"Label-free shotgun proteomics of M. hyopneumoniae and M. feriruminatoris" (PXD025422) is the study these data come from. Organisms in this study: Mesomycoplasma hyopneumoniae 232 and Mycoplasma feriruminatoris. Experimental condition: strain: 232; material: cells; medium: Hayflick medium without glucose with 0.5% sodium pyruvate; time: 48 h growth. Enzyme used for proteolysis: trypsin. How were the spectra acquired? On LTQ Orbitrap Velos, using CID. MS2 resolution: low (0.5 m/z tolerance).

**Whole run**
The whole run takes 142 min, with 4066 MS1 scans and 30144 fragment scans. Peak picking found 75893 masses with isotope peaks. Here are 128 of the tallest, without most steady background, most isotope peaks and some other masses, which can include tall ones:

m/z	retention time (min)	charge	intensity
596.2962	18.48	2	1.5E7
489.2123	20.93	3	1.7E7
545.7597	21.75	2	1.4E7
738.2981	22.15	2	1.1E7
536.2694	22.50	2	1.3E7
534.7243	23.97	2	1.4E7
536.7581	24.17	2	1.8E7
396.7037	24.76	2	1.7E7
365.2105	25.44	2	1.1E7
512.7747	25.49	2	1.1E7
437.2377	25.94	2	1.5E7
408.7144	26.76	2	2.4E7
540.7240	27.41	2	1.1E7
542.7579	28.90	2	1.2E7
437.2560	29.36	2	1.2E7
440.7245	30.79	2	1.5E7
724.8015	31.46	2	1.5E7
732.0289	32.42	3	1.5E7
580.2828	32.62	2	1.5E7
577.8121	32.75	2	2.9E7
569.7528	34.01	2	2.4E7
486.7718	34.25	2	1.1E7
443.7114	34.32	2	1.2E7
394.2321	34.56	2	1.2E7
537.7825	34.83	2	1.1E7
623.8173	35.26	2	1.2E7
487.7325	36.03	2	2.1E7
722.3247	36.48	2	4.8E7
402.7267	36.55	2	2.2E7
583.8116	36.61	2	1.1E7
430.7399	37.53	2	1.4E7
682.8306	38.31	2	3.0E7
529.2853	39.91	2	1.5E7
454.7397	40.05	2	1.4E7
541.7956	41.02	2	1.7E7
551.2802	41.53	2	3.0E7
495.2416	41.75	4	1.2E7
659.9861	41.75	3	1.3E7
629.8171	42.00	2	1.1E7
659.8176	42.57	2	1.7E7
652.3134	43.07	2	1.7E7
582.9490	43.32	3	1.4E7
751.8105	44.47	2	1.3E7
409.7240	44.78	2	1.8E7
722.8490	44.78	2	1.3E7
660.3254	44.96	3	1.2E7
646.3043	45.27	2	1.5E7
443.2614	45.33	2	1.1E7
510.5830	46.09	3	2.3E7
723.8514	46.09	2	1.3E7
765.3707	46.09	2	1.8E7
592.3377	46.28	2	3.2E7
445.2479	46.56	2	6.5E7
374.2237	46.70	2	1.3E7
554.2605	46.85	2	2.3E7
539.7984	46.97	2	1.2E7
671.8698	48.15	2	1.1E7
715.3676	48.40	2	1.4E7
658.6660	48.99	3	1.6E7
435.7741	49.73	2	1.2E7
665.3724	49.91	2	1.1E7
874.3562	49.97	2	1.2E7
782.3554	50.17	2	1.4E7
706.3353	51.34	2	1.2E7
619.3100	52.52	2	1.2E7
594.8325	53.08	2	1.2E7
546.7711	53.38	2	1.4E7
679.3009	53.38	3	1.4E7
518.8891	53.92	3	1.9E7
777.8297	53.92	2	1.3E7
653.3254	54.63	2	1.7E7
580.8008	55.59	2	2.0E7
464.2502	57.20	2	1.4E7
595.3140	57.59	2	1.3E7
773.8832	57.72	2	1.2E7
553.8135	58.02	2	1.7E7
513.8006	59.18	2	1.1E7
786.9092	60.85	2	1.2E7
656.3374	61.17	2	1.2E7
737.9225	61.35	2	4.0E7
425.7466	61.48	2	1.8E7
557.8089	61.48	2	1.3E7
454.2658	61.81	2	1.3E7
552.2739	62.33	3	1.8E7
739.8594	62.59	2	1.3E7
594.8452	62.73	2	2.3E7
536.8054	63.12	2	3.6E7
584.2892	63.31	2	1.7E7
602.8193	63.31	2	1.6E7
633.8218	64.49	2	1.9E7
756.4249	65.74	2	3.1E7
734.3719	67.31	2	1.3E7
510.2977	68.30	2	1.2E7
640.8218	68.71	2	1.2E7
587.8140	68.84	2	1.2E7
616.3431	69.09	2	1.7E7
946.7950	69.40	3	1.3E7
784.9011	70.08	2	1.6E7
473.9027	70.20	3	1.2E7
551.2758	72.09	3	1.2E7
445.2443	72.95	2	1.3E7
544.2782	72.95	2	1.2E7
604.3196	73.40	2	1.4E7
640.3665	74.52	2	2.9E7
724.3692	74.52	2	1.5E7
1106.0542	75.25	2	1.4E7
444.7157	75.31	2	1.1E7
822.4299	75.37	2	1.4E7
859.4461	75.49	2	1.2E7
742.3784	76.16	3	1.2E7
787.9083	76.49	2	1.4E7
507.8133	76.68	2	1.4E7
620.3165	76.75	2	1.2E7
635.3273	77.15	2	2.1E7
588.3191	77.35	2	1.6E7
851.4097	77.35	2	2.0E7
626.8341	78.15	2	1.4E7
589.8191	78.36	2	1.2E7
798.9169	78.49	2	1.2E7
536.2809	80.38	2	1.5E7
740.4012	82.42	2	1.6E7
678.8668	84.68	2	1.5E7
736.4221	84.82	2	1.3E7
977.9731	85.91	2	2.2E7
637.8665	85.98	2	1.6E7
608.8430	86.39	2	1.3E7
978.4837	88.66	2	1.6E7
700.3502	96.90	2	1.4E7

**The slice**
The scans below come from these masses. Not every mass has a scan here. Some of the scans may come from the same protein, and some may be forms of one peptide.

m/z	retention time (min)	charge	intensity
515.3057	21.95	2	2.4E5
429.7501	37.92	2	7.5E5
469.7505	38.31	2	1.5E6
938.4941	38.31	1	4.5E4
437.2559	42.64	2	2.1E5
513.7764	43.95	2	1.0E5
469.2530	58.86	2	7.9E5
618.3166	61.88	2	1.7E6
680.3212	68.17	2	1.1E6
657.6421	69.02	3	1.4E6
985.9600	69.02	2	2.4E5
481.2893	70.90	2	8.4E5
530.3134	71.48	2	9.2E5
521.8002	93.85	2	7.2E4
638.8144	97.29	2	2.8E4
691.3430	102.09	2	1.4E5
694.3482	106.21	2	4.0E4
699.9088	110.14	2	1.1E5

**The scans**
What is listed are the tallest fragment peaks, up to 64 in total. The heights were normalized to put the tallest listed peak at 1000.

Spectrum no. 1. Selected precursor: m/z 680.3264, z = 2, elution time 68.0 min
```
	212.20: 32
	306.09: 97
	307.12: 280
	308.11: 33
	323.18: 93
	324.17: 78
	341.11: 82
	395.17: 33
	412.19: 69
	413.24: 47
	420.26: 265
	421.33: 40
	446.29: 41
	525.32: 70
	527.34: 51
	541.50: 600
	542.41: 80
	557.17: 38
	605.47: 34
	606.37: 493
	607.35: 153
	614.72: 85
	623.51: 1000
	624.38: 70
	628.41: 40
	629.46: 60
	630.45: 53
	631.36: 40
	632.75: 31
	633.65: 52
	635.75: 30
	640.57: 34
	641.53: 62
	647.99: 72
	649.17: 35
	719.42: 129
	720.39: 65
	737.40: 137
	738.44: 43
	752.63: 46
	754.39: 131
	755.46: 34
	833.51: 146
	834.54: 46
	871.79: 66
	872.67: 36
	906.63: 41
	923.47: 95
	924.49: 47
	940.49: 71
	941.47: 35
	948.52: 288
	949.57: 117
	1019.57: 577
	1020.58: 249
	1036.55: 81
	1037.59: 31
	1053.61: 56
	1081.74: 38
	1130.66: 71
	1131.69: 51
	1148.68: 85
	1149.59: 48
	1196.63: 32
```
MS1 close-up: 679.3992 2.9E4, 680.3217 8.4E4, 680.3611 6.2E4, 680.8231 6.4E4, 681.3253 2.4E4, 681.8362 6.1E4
Fragment ions:
307.12 → y2
420.26 → y3
606.37 → y4
719.42 → y5
833.51 → y6
948.52 → y7
1019.57 → y8
1148.68 → y9
623.51 → y10++
212.20 → b2
341.11 → b3
412.19 → b4
527.34 → b5
754.39 → b7
940.49 → b8
1053.61 → b9
1130.66 → y9-H2O
323.18 → b3-H2O
395.17 → b4-NH3
737.40 → b7-NH3
923.47 → b8-NH3
1036.55 → b9-NH3
1196.63 → b10-NH3
421.33 → y3 isotope
607.35 → y4 isotope
720.39 → y5 isotope
738.44 → b7-NH3 isotope
755.46 → b7 isotope
834.54 → y6 isotope
924.49 → b8-NH3 isotope
941.47 → b8 isotope
949.57 → y7 isotope
1020.58 → y8 isotope
1037.59 → b9-NH3 isotope
1131.69 → y9-H2O isotope
1149.59 → y9 isotope
Candidates:
1. NPEADNLWIC(cam)K, 90%
Source protein: Phenylalanine--tRNA ligase beta subunit (pheT, Q601U6, Mesomycoplasma hyopneumoniae)

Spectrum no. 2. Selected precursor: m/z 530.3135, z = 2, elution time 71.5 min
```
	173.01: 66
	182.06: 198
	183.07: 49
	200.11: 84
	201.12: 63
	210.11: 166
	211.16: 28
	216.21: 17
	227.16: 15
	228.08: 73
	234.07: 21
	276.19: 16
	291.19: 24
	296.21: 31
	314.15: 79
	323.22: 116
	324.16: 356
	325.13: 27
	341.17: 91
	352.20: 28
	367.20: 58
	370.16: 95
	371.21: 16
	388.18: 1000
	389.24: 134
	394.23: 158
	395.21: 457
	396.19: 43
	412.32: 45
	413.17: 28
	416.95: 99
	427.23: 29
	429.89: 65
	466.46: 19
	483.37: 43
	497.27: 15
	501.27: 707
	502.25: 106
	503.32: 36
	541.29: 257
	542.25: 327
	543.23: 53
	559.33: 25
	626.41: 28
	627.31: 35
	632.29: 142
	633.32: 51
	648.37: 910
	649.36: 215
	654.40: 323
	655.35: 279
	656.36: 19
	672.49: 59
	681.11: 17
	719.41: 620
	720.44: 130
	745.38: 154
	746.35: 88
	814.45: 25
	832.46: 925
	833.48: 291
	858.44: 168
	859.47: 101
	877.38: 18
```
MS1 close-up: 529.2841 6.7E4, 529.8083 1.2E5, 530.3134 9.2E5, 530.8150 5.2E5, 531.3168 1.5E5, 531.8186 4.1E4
Fragment ions:
234.07 → y2
291.19 → y3
388.18 → y4
501.27 → y5
648.37 → y6
719.41 → y7
832.46 → y8
416.95 → y8++
228.08 → b2
341.17 → b3
412.32 → b4
559.33 → b5
672.49 → b6
370.16 → y4-H2O
483.37 → y5-H2O
814.45 → y8-H2O
210.11 → b2-H2O
323.22 → b3-H2O
324.16 → b3-NH3
394.23 → b4-H2O
395.21 → b4-NH3
541.29 → b5-H2O
542.25 → b5-NH3
654.40 → b6-H2O
200.11 → a2
389.24 → y4 isotope
396.19 → b4-NH3 isotope
502.25 → y5 isotope
543.23 → b5-NH3 isotope
649.36 → y6 isotope
720.44 → y7 isotope
833.48 → y8 isotope
Candidates:
1. QVLAFIPGSK, 99%
Source protein: Phenylalanine--tRNA ligase beta subunit (pheT, Q601U6, Mesomycoplasma hyopneumoniae)

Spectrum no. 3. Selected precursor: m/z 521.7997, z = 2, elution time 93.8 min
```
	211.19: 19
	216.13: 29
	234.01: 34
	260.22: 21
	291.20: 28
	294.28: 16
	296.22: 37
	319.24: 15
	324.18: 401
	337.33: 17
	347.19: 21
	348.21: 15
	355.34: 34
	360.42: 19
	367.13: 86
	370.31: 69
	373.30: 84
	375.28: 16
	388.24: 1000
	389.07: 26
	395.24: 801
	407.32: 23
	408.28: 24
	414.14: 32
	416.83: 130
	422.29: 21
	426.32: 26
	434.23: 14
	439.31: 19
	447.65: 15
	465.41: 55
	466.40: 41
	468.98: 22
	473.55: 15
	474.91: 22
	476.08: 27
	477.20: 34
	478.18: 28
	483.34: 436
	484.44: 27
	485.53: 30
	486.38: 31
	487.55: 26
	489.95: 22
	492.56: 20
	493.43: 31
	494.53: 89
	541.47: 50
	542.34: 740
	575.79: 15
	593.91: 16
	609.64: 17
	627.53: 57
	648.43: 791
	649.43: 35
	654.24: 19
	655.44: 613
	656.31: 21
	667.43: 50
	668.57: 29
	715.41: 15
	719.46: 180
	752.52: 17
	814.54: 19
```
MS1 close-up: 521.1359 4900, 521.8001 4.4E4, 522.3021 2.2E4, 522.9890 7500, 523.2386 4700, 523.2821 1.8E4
Compared with scan 2, this peptide measures about 17.03 Da lighter. Recurring here: that scan's y3, y4, y6, y7 and y8++. Moved by the same mass: that scan's b3 to 324.18, b4 to 395.24, b5 to 542.34, b6 to 655.44.
Fragment ions:
291.20 → y3
388.24 → y4
648.43 → y6
719.46 → y7
416.83 → y8++
324.18 → b3
395.24 → b4
542.34 → b5
655.44 → b6
752.52 → b7
216.13 → y2-H2O
370.31 → y4-H2O
296.22 → a3
367.13 → a4
389.07 → y4 isotope
649.43 → y6 isotope
656.31 → b6 isotope
Candidates:
1. (pyro)-QVLAFIPGSK, 99%
Source protein: Phenylalanine--tRNA ligase beta subunit (pheT, Q601U6, Mesomycoplasma hyopneumoniae)

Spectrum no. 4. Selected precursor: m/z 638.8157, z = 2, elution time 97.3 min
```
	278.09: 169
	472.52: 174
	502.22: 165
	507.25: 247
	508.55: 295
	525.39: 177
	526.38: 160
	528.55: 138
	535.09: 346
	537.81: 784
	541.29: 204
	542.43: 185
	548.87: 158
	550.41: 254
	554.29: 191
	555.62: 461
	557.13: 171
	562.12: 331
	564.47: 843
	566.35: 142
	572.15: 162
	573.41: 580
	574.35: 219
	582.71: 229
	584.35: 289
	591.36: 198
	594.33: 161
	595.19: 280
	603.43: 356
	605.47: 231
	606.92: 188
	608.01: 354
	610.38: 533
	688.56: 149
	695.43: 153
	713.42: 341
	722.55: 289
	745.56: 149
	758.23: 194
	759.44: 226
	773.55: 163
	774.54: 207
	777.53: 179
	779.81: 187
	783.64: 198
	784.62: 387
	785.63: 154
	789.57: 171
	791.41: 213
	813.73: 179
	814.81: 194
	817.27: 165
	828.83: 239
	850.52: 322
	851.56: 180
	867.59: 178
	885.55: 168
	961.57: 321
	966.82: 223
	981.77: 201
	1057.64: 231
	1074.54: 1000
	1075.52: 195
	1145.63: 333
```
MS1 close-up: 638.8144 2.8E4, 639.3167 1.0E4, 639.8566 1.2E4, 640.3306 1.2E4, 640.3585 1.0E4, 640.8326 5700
Fragment ions:
564.47 → y5
722.55 → y7
885.55 → y8
278.09 → b2
713.42 → b6
961.57 → b8
1074.54 → b9
1145.63 → b10
867.59 → y8-H2O
594.33 → b5-H2O
695.43 → b6-H2O
1057.64 → b9-NH3
584.35 → a5
1075.52 → b9 isotope
Candidates:
1. NYNYGTTFIAL, 99%
Source protein: Phenylalanine--tRNA ligase beta subunit (pheT, Q601U6, Mesomycoplasma hyopneumoniae)

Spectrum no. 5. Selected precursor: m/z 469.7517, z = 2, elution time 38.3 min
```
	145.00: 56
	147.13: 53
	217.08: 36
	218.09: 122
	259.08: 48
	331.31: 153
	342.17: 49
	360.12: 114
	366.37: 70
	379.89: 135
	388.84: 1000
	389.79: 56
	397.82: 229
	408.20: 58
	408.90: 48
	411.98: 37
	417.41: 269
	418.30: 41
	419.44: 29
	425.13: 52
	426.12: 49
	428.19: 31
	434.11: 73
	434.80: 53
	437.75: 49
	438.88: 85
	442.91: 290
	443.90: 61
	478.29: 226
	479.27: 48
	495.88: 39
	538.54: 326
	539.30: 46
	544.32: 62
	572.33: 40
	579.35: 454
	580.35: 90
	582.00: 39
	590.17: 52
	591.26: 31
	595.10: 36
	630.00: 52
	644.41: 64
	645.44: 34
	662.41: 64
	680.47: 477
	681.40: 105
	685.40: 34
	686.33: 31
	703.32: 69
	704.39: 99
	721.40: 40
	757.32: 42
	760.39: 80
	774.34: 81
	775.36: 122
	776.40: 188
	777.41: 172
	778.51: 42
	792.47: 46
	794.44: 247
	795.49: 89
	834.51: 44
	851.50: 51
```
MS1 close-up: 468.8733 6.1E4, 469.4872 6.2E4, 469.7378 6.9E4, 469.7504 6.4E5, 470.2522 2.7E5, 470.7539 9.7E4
Fragment ions:
147.13 → y1
218.09 → y2
331.31 → y3
478.29 → y4
579.35 → y5
680.47 → y6
794.44 → y7
397.82 → y7++
851.50 → y8
145.00 → b2
259.08 → b3
360.12 → b4
721.40 → b7
792.47 → b8
662.41 → y6-H2O
776.40 → y7-H2O
388.84 → y7-H2O++
834.51 → y8-NH3
417.41 → y8-H2O++
342.17 → b4-H2O
590.17 → b6-H2O
703.32 → b7-H2O
704.39 → b7-NH3
774.34 → b8-H2O
775.36 → b8-NH3
479.27 → y4 isotope
580.35 → y5 isotope
681.40 → y6 isotope
795.49 → y7 isotope
Candidates:
1. SGNTTFLAK, 99%
Source protein: Phenylalanine--tRNA ligase beta subunit (pheT, Q601U6, Mesomycoplasma hyopneumoniae)

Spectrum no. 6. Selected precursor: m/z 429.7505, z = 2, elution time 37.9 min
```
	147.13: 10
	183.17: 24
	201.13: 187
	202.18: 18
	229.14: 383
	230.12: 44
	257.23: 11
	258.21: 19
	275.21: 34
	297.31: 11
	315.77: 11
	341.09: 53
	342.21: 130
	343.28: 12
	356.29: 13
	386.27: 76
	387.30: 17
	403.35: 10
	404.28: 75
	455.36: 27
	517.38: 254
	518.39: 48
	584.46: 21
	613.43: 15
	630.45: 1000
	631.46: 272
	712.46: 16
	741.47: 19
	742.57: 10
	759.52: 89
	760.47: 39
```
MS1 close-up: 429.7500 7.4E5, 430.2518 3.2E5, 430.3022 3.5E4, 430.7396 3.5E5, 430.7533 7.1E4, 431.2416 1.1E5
Fragment ions:
147.13 → y1
275.21 → y2
404.28 → y3
517.38 → y4
630.45 → y5
759.52 → y6
229.14 → b2
342.21 → b3
455.36 → b4
584.46 → b5
712.46 → b6
386.27 → y3-H2O
201.13 → a2
518.39 → y4 isotope
631.46 → y5 isotope
760.47 → y6 isotope
Candidates:
1. VELIEQK, 99%
Source protein: Phenylalanine--tRNA ligase beta subunit (pheT, Q601U6, Mesomycoplasma hyopneumoniae)

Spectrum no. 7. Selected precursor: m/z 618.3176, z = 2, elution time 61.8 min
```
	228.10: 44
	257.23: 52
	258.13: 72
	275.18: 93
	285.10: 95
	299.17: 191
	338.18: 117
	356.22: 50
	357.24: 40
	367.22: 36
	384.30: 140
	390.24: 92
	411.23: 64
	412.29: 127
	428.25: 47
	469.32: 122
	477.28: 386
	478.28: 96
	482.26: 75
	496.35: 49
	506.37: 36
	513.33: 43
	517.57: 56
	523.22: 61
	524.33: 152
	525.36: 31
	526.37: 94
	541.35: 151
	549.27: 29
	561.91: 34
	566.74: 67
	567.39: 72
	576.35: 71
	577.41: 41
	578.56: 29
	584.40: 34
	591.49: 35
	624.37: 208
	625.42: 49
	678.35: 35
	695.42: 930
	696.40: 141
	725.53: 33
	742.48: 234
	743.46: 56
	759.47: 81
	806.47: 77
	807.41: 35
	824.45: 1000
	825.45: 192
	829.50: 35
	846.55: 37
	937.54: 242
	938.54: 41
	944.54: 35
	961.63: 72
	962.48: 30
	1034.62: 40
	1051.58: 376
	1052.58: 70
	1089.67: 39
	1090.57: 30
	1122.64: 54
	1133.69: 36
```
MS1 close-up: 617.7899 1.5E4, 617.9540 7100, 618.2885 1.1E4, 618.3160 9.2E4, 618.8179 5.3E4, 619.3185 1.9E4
Fragment ions:
275.18 → y2
390.24 → y3
477.28 → y4
624.37 → y5
695.42 → y6
824.45 → y7
937.54 → y8
469.32 → y8++
1051.58 → y9
526.37 → y9++
1122.64 → y10
561.91 → y10++
299.17 → b3
412.29 → b4
541.35 → b5
759.47 → b7
846.55 → b8
961.63 → b9
1089.67 → b10
257.23 → y2-H2O
258.13 → y2-NH3
678.35 → y6-NH3
806.47 → y7-H2O
1034.62 → y9-NH3
524.33 → b5-NH3
742.48 → b7-NH3
829.50 → b8-NH3
944.54 → b9-NH3
384.30 → a4
513.33 → a5
584.40 → a6
478.28 → y4 isotope
525.36 → b5-NH3 isotope
625.42 → y5 isotope
696.40 → y6 isotope
743.46 → b7-NH3 isotope
825.45 → y7 isotope
938.54 → y8 isotope
962.48 → b9 isotope
1052.58 → y9 isotope
1090.57 → b10 isotope
Candidates:
1. LANLEAFSDQK, 99%
Source protein: Phenylalanine--tRNA ligase beta subunit (pheT, Q601U6, Mesomycoplasma hyopneumoniae)

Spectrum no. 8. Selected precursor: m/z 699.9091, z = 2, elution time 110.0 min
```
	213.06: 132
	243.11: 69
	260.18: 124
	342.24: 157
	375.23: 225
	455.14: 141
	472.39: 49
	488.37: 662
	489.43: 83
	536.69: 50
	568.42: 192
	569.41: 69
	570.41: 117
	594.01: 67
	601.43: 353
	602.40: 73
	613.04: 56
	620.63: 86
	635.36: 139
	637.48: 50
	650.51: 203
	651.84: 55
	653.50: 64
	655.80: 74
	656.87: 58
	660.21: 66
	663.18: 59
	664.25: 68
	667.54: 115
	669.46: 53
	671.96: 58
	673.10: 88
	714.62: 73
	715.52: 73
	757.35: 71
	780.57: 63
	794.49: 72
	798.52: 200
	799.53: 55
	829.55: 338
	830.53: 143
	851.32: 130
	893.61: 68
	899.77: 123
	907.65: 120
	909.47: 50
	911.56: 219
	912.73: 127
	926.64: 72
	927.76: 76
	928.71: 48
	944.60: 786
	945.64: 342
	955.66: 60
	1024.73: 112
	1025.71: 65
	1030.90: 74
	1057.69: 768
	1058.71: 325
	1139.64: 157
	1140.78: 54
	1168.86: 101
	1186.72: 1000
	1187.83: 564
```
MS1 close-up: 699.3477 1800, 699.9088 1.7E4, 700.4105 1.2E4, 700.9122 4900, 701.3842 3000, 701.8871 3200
Fragment ions:
260.18 → y2
375.23 → y3
488.37 → y4
601.43 → y5
714.62 → y6
829.55 → y7
944.60 → y8
1057.69 → y9
1186.72 → y10
594.01 → y10++
650.51 → y11++
213.06 → b2
342.24 → b3
570.41 → b5
798.52 → b7
911.56 → b8
1024.73 → b9
1139.64 → b10
243.11 → y2-NH3
926.64 → y8-H2O
780.57 → b7-H2O
893.61 → b8-H2O
489.43 → y4 isotope
602.40 → y5 isotope
799.53 → b7 isotope
830.53 → y7 isotope
912.73 → b8 isotope
945.64 → y8 isotope
1025.71 → b9 isotope
1058.71 → y9 isotope
1140.78 → b10 isotope
1187.83 → y10 isotope
Candidates:
1. VLELDDLILDIK, 99%
Source protein: Phenylalanine--tRNA ligase beta subunit (pheT, Q601U6, Mesomycoplasma hyopneumoniae)

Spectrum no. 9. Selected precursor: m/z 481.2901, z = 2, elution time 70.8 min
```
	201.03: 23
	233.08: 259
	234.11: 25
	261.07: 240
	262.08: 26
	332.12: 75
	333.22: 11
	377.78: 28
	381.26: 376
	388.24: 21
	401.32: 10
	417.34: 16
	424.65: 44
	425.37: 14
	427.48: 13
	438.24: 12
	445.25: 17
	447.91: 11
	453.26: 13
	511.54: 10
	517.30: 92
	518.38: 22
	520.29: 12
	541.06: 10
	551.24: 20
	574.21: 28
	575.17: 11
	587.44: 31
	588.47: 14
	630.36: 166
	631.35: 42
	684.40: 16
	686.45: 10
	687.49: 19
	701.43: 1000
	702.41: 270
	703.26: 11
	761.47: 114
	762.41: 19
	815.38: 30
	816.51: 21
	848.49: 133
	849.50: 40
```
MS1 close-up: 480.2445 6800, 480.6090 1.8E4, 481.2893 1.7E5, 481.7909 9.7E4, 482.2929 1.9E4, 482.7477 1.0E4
Fragment ions:
388.24 → y3
517.30 → y4
630.36 → y5
701.43 → y6
848.49 → y7
424.65 → y7++
261.07 → b2
332.12 → b3
574.21 → b5
815.38 → b7
233.08 → a2
518.38 → y4 isotope
575.17 → b5 isotope
631.35 → y5 isotope
702.41 → y6 isotope
849.50 → y7 isotope
Candidates:
1. IFALEIQK, 99%
Source protein: Phenylalanine--tRNA ligase beta subunit (pheT, Q601U6, Mesomycoplasma hyopneumoniae)

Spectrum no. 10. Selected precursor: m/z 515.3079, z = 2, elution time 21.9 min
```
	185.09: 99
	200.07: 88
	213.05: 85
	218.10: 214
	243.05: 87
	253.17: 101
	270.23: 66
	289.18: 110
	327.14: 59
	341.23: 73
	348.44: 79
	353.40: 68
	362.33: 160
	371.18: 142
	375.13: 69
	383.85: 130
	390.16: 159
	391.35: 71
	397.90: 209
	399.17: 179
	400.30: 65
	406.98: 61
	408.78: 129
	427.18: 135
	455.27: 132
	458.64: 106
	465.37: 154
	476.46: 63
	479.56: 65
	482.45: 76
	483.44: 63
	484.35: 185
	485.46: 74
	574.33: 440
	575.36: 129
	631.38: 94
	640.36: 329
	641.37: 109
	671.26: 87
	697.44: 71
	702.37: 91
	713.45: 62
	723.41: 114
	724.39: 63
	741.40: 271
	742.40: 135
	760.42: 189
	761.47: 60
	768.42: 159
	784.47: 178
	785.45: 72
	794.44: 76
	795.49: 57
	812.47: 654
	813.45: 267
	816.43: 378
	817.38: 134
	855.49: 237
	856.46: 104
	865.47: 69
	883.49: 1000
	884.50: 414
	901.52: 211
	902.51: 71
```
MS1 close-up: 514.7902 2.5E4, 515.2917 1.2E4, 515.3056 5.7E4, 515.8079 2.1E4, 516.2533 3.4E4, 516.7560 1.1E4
Fragment ions:
218.10 → y2
289.18 → y3
390.16 → y4
631.38 → y6
760.42 → y7
270.23 → b2
399.17 → b3
640.36 → b5
741.40 → b6
812.47 → b7
883.49 → b8
253.17 → b2-NH3
723.41 → b6-H2O
794.44 → b7-H2O
865.47 → b8-H2O
371.18 → a3
484.35 → a4
713.45 → a6
784.47 → a7
855.49 → a8
400.30 → b3 isotope
641.37 → b5 isotope
761.47 → y7 isotope
813.45 → b7 isotope
884.50 → b8 isotope
Candidates:
1. IREIQTAAK, 95%
Source protein: Phenylalanine--tRNA ligase beta subunit (pheT, Q601U6, Mesomycoplasma hyopneumoniae)

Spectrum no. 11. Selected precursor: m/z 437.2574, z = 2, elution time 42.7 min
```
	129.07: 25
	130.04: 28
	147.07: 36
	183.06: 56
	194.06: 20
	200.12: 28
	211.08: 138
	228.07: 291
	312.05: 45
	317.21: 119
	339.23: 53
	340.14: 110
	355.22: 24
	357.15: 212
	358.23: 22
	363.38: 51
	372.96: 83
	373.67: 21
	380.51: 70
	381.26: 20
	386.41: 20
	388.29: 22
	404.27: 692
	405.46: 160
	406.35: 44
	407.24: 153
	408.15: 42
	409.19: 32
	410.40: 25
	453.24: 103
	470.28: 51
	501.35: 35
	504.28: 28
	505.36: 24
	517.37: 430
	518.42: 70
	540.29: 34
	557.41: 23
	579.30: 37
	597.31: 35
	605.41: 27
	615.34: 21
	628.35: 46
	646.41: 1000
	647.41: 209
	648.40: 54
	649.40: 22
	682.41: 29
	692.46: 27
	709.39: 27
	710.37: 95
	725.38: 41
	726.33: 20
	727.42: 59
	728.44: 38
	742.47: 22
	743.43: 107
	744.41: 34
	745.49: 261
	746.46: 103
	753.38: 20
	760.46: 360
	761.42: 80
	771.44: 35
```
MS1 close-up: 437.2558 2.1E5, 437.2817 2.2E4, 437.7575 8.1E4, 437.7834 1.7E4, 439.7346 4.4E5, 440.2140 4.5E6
Fragment ions:
147.07 → y1
317.21 → y3
404.27 → y4
517.37 → y5
646.41 → y6
760.46 → y7
228.07 → b2
357.15 → b3
470.28 → b4
557.41 → b5
727.42 → b7
129.07 → y1-H2O
386.41 → y4-H2O
628.35 → y6-H2O
742.47 → y7-H2O
743.43 → y7-NH3
211.08 → b2-NH3
339.23 → b3-H2O
340.14 → b3-NH3
453.24 → b4-NH3
540.29 → b5-NH3
597.31 → b6-NH3
709.39 → b7-H2O
710.37 → b7-NH3
200.12 → a2
358.23 → b3 isotope
405.46 → y4 isotope
518.42 → y5 isotope
647.41 → y6 isotope
744.41 → y7-NH3 isotope
761.42 → y7 isotope
Candidates:
1. LNEISGIK, 99%
Source protein: Phenylalanine--tRNA ligase beta subunit (pheT, Q601U6, Mesomycoplasma hyopneumoniae)

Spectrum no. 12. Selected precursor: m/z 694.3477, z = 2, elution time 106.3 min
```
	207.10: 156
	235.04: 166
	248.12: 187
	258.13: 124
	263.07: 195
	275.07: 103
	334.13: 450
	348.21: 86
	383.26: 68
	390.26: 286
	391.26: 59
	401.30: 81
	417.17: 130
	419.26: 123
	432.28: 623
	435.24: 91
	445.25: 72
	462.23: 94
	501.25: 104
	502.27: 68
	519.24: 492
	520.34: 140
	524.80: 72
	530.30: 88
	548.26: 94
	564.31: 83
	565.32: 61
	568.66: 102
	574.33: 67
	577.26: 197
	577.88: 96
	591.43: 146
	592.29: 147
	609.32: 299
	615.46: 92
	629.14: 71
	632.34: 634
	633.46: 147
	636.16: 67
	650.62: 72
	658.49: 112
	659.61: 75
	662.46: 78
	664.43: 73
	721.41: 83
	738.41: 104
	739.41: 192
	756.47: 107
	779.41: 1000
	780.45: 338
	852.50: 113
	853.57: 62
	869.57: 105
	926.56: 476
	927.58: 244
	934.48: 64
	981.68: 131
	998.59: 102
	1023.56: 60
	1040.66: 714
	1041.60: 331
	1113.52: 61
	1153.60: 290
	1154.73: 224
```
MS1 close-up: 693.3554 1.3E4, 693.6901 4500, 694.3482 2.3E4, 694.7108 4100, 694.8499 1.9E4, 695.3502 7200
Fragment ions:
275.07 → y2
390.26 → y3
519.24 → y4
632.34 → y5
779.41 → y6
926.56 → y7
1040.66 → y8
1153.60 → y9
577.26 → y9++
235.04 → b2
348.21 → b3
462.23 → b4
609.32 → b5
756.47 → b6
869.57 → b7
998.59 → b8
1113.52 → b9
258.13 → y2-NH3
501.25 → y4-H2O
1023.56 → y8-NH3
445.25 → b4-NH3
592.29 → b5-NH3
738.41 → b6-H2O
739.41 → b6-NH3
852.50 → b7-NH3
207.10 → a2
391.26 → y3 isotope
520.34 → y4 isotope
633.46 → y5 isotope
780.45 → y6 isotope
853.57 → b7-NH3 isotope
927.58 → y7 isotope
1041.60 → y8 isotope
1154.73 → y9 isotope
Candidates:
1. SFLNFFLEDQK, 99%
Source protein: Phenylalanine--tRNA ligase beta subunit (pheT, Q601U6, Mesomycoplasma hyopneumoniae)

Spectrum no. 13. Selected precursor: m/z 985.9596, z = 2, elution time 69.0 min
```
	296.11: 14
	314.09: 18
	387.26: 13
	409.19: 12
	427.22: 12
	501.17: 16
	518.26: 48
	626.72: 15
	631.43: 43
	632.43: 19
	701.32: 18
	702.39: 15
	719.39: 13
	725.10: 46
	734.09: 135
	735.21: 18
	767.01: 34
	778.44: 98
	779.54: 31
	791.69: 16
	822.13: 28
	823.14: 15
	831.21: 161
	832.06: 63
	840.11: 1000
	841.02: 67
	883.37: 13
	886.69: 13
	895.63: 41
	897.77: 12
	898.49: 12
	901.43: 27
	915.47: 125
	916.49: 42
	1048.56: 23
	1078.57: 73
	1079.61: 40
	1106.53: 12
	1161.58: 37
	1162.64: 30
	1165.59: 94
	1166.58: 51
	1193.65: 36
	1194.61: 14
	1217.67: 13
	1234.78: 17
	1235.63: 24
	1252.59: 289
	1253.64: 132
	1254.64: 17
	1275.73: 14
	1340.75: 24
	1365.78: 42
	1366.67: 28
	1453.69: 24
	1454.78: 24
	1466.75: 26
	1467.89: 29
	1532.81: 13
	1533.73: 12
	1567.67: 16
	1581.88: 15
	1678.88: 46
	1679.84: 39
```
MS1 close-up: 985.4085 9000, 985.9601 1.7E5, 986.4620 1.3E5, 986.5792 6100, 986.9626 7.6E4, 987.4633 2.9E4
Fragment ions:
518.26 → y4
631.43 → y5
778.44 → y6
915.47 → y7
1078.57 → y8
1165.59 → y9
1252.59 → y10
1365.78 → y11
1466.75 → y12
734.09 → y12++
1678.88 → y14
840.11 → y14++
719.39 → b6
1193.65 → b10
1340.75 → b11
1453.69 → b12
1235.63 → y10-NH3
831.21 → y14-H2O++
895.63 → y15-H2O++
701.32 → b6-H2O
632.43 → y5 isotope
779.54 → y6 isotope
916.49 → y7 isotope
1079.61 → y8 isotope
1166.58 → y9 isotope
1194.61 → b10 isotope
1253.64 → y10 isotope
1366.67 → y11 isotope
1454.78 → b12 isotope
1467.89 → y12 isotope
1679.84 → y14 isotope
Candidates:
1. YEPDTISSYHFLNQEK, 99%
Source protein: Phenylalanine--tRNA ligase beta subunit (pheT, Q601U6, Mesomycoplasma hyopneumoniae)

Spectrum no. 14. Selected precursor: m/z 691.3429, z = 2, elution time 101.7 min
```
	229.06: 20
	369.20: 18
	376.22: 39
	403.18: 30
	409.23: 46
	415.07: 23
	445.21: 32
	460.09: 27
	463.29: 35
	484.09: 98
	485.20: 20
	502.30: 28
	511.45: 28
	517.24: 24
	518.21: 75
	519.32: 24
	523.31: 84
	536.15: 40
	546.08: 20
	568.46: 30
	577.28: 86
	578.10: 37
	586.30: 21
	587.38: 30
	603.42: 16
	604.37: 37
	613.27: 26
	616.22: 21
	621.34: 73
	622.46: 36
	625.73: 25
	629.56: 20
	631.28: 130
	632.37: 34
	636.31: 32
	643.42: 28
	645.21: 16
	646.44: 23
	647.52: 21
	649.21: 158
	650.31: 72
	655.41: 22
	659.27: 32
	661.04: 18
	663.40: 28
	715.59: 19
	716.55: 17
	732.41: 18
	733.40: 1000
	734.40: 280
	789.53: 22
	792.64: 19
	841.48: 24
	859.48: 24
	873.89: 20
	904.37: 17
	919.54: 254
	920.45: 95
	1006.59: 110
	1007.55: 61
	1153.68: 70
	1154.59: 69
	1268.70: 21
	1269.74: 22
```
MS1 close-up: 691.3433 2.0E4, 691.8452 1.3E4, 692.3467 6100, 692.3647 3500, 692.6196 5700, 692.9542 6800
Fragment ions:
409.23 → y3
523.31 → y4
636.31 → y5
733.40 → y6
919.54 → y7
1006.59 → y8
1153.68 → y9
577.28 → y9++
1268.70 → y10
376.22 → b3
463.29 → b4
649.21 → b5
859.48 → b7
445.21 → b4-H2O
631.28 → b5-H2O
841.48 → b7-H2O
621.34 → a5
632.37 → b5-H2O isotope
650.31 → b5 isotope
734.40 → y6 isotope
920.45 → y7 isotope
1007.55 → y8 isotope
Candidates:
1. IDFSWPINFDK, 99%
Source protein: Phenylalanine--tRNA ligase beta subunit (pheT, Q601U6, Mesomycoplasma hyopneumoniae)

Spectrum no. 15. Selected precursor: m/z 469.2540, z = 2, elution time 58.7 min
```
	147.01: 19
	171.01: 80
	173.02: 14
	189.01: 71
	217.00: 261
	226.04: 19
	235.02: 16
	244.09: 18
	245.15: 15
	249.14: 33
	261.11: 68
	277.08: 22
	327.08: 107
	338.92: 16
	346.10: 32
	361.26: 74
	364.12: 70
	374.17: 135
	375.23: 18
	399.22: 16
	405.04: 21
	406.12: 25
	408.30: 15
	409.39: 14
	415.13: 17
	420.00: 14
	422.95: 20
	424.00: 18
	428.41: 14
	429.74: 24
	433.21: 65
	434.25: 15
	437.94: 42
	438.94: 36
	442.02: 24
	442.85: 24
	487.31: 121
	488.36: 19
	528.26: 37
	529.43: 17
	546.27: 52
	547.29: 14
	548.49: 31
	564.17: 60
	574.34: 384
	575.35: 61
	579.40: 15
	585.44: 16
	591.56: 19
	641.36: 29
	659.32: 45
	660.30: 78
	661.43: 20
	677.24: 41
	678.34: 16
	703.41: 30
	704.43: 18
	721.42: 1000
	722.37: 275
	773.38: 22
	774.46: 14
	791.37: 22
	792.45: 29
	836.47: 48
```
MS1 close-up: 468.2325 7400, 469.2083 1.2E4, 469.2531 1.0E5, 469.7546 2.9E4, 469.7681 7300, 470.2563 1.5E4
Fragment ions:
261.11 → y2
374.17 → y3
487.31 → y4
574.34 → y5
721.42 → y6
361.26 → y6++
836.47 → y7
217.00 → b2
364.12 → b3
564.17 → b5
677.24 → b6
791.37 → b7
703.41 → y6-H2O
346.10 → b3-H2O
433.21 → b4-H2O
546.27 → b5-H2O
659.32 → b6-H2O
773.38 → b7-H2O
189.01 → a2
375.23 → y3 isotope
434.25 → b4-H2O isotope
488.36 → y4 isotope
547.29 → b5-H2O isotope
575.35 → y5 isotope
678.34 → b6 isotope
722.37 → y6 isotope
774.46 → b7-H2O isotope
Candidates:
1. TDFSLINK, 99%
Source protein: Phenylalanine--tRNA ligase beta subunit (pheT, Q601U6, Mesomycoplasma hyopneumoniae)

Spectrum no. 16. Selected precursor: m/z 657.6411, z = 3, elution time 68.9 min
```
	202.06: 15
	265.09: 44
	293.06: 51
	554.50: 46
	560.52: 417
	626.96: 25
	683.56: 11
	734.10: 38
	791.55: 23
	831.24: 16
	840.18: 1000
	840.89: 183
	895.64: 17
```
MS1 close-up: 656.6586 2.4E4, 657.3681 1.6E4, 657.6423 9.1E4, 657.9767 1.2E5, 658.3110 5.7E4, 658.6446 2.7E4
Fragment ions:
626.96 → y10++
734.10 → y12++
791.55 → y13++
840.18 → y14++
560.52 → y14+++
293.06 → b2
265.09 → a2
Candidates:
1. YEPDTISSYHFLNQEK, 90%
Source protein: Phenylalanine--tRNA ligase beta subunit (pheT, Q601U6, Mesomycoplasma hyopneumoniae)

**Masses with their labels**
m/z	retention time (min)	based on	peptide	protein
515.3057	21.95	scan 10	IREIQTAAK	pheT
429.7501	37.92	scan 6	VELIEQK	pheT
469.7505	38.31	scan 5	SGNTTFLAK	pheT
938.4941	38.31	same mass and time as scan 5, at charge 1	SGNTTFLAK	pheT
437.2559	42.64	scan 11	LNEISGIK	pheT
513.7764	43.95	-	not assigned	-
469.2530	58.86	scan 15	TDFSLINK	pheT
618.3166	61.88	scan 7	LANLEAFSDQK	pheT
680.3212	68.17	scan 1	NPEADNLWIC(cam)K	pheT
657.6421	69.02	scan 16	YEPDTISSYHFLNQEK	pheT
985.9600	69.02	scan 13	YEPDTISSYHFLNQEK	pheT
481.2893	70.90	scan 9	IFALEIQK	pheT
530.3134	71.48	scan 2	QVLAFIPGSK	pheT
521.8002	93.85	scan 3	(pyro)-QVLAFIPGSK	pheT
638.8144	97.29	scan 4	NYNYGTTFIAL	pheT
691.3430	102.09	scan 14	IDFSWPINFDK	pheT
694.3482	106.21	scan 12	SFLNFFLEDQK	pheT
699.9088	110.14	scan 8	VLELDDLILDIK	pheT

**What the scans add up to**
- Scans 1, 2, 3, 4, 5, 6, 7, 8, 9, 10, 11, 12, 13, 14, 15 and 16: 14 peptides of Phenylalanine--tRNA ligase beta subunit (pheT, Q601U6, Mesomycoplasma hyopneumoniae). These scans cover residues 11-21, 39-46, 56-66, 73-81, 88-106, 154-165, 189-196, 216-223, 273-279, 284-299 and 350-382 of its 718 residues.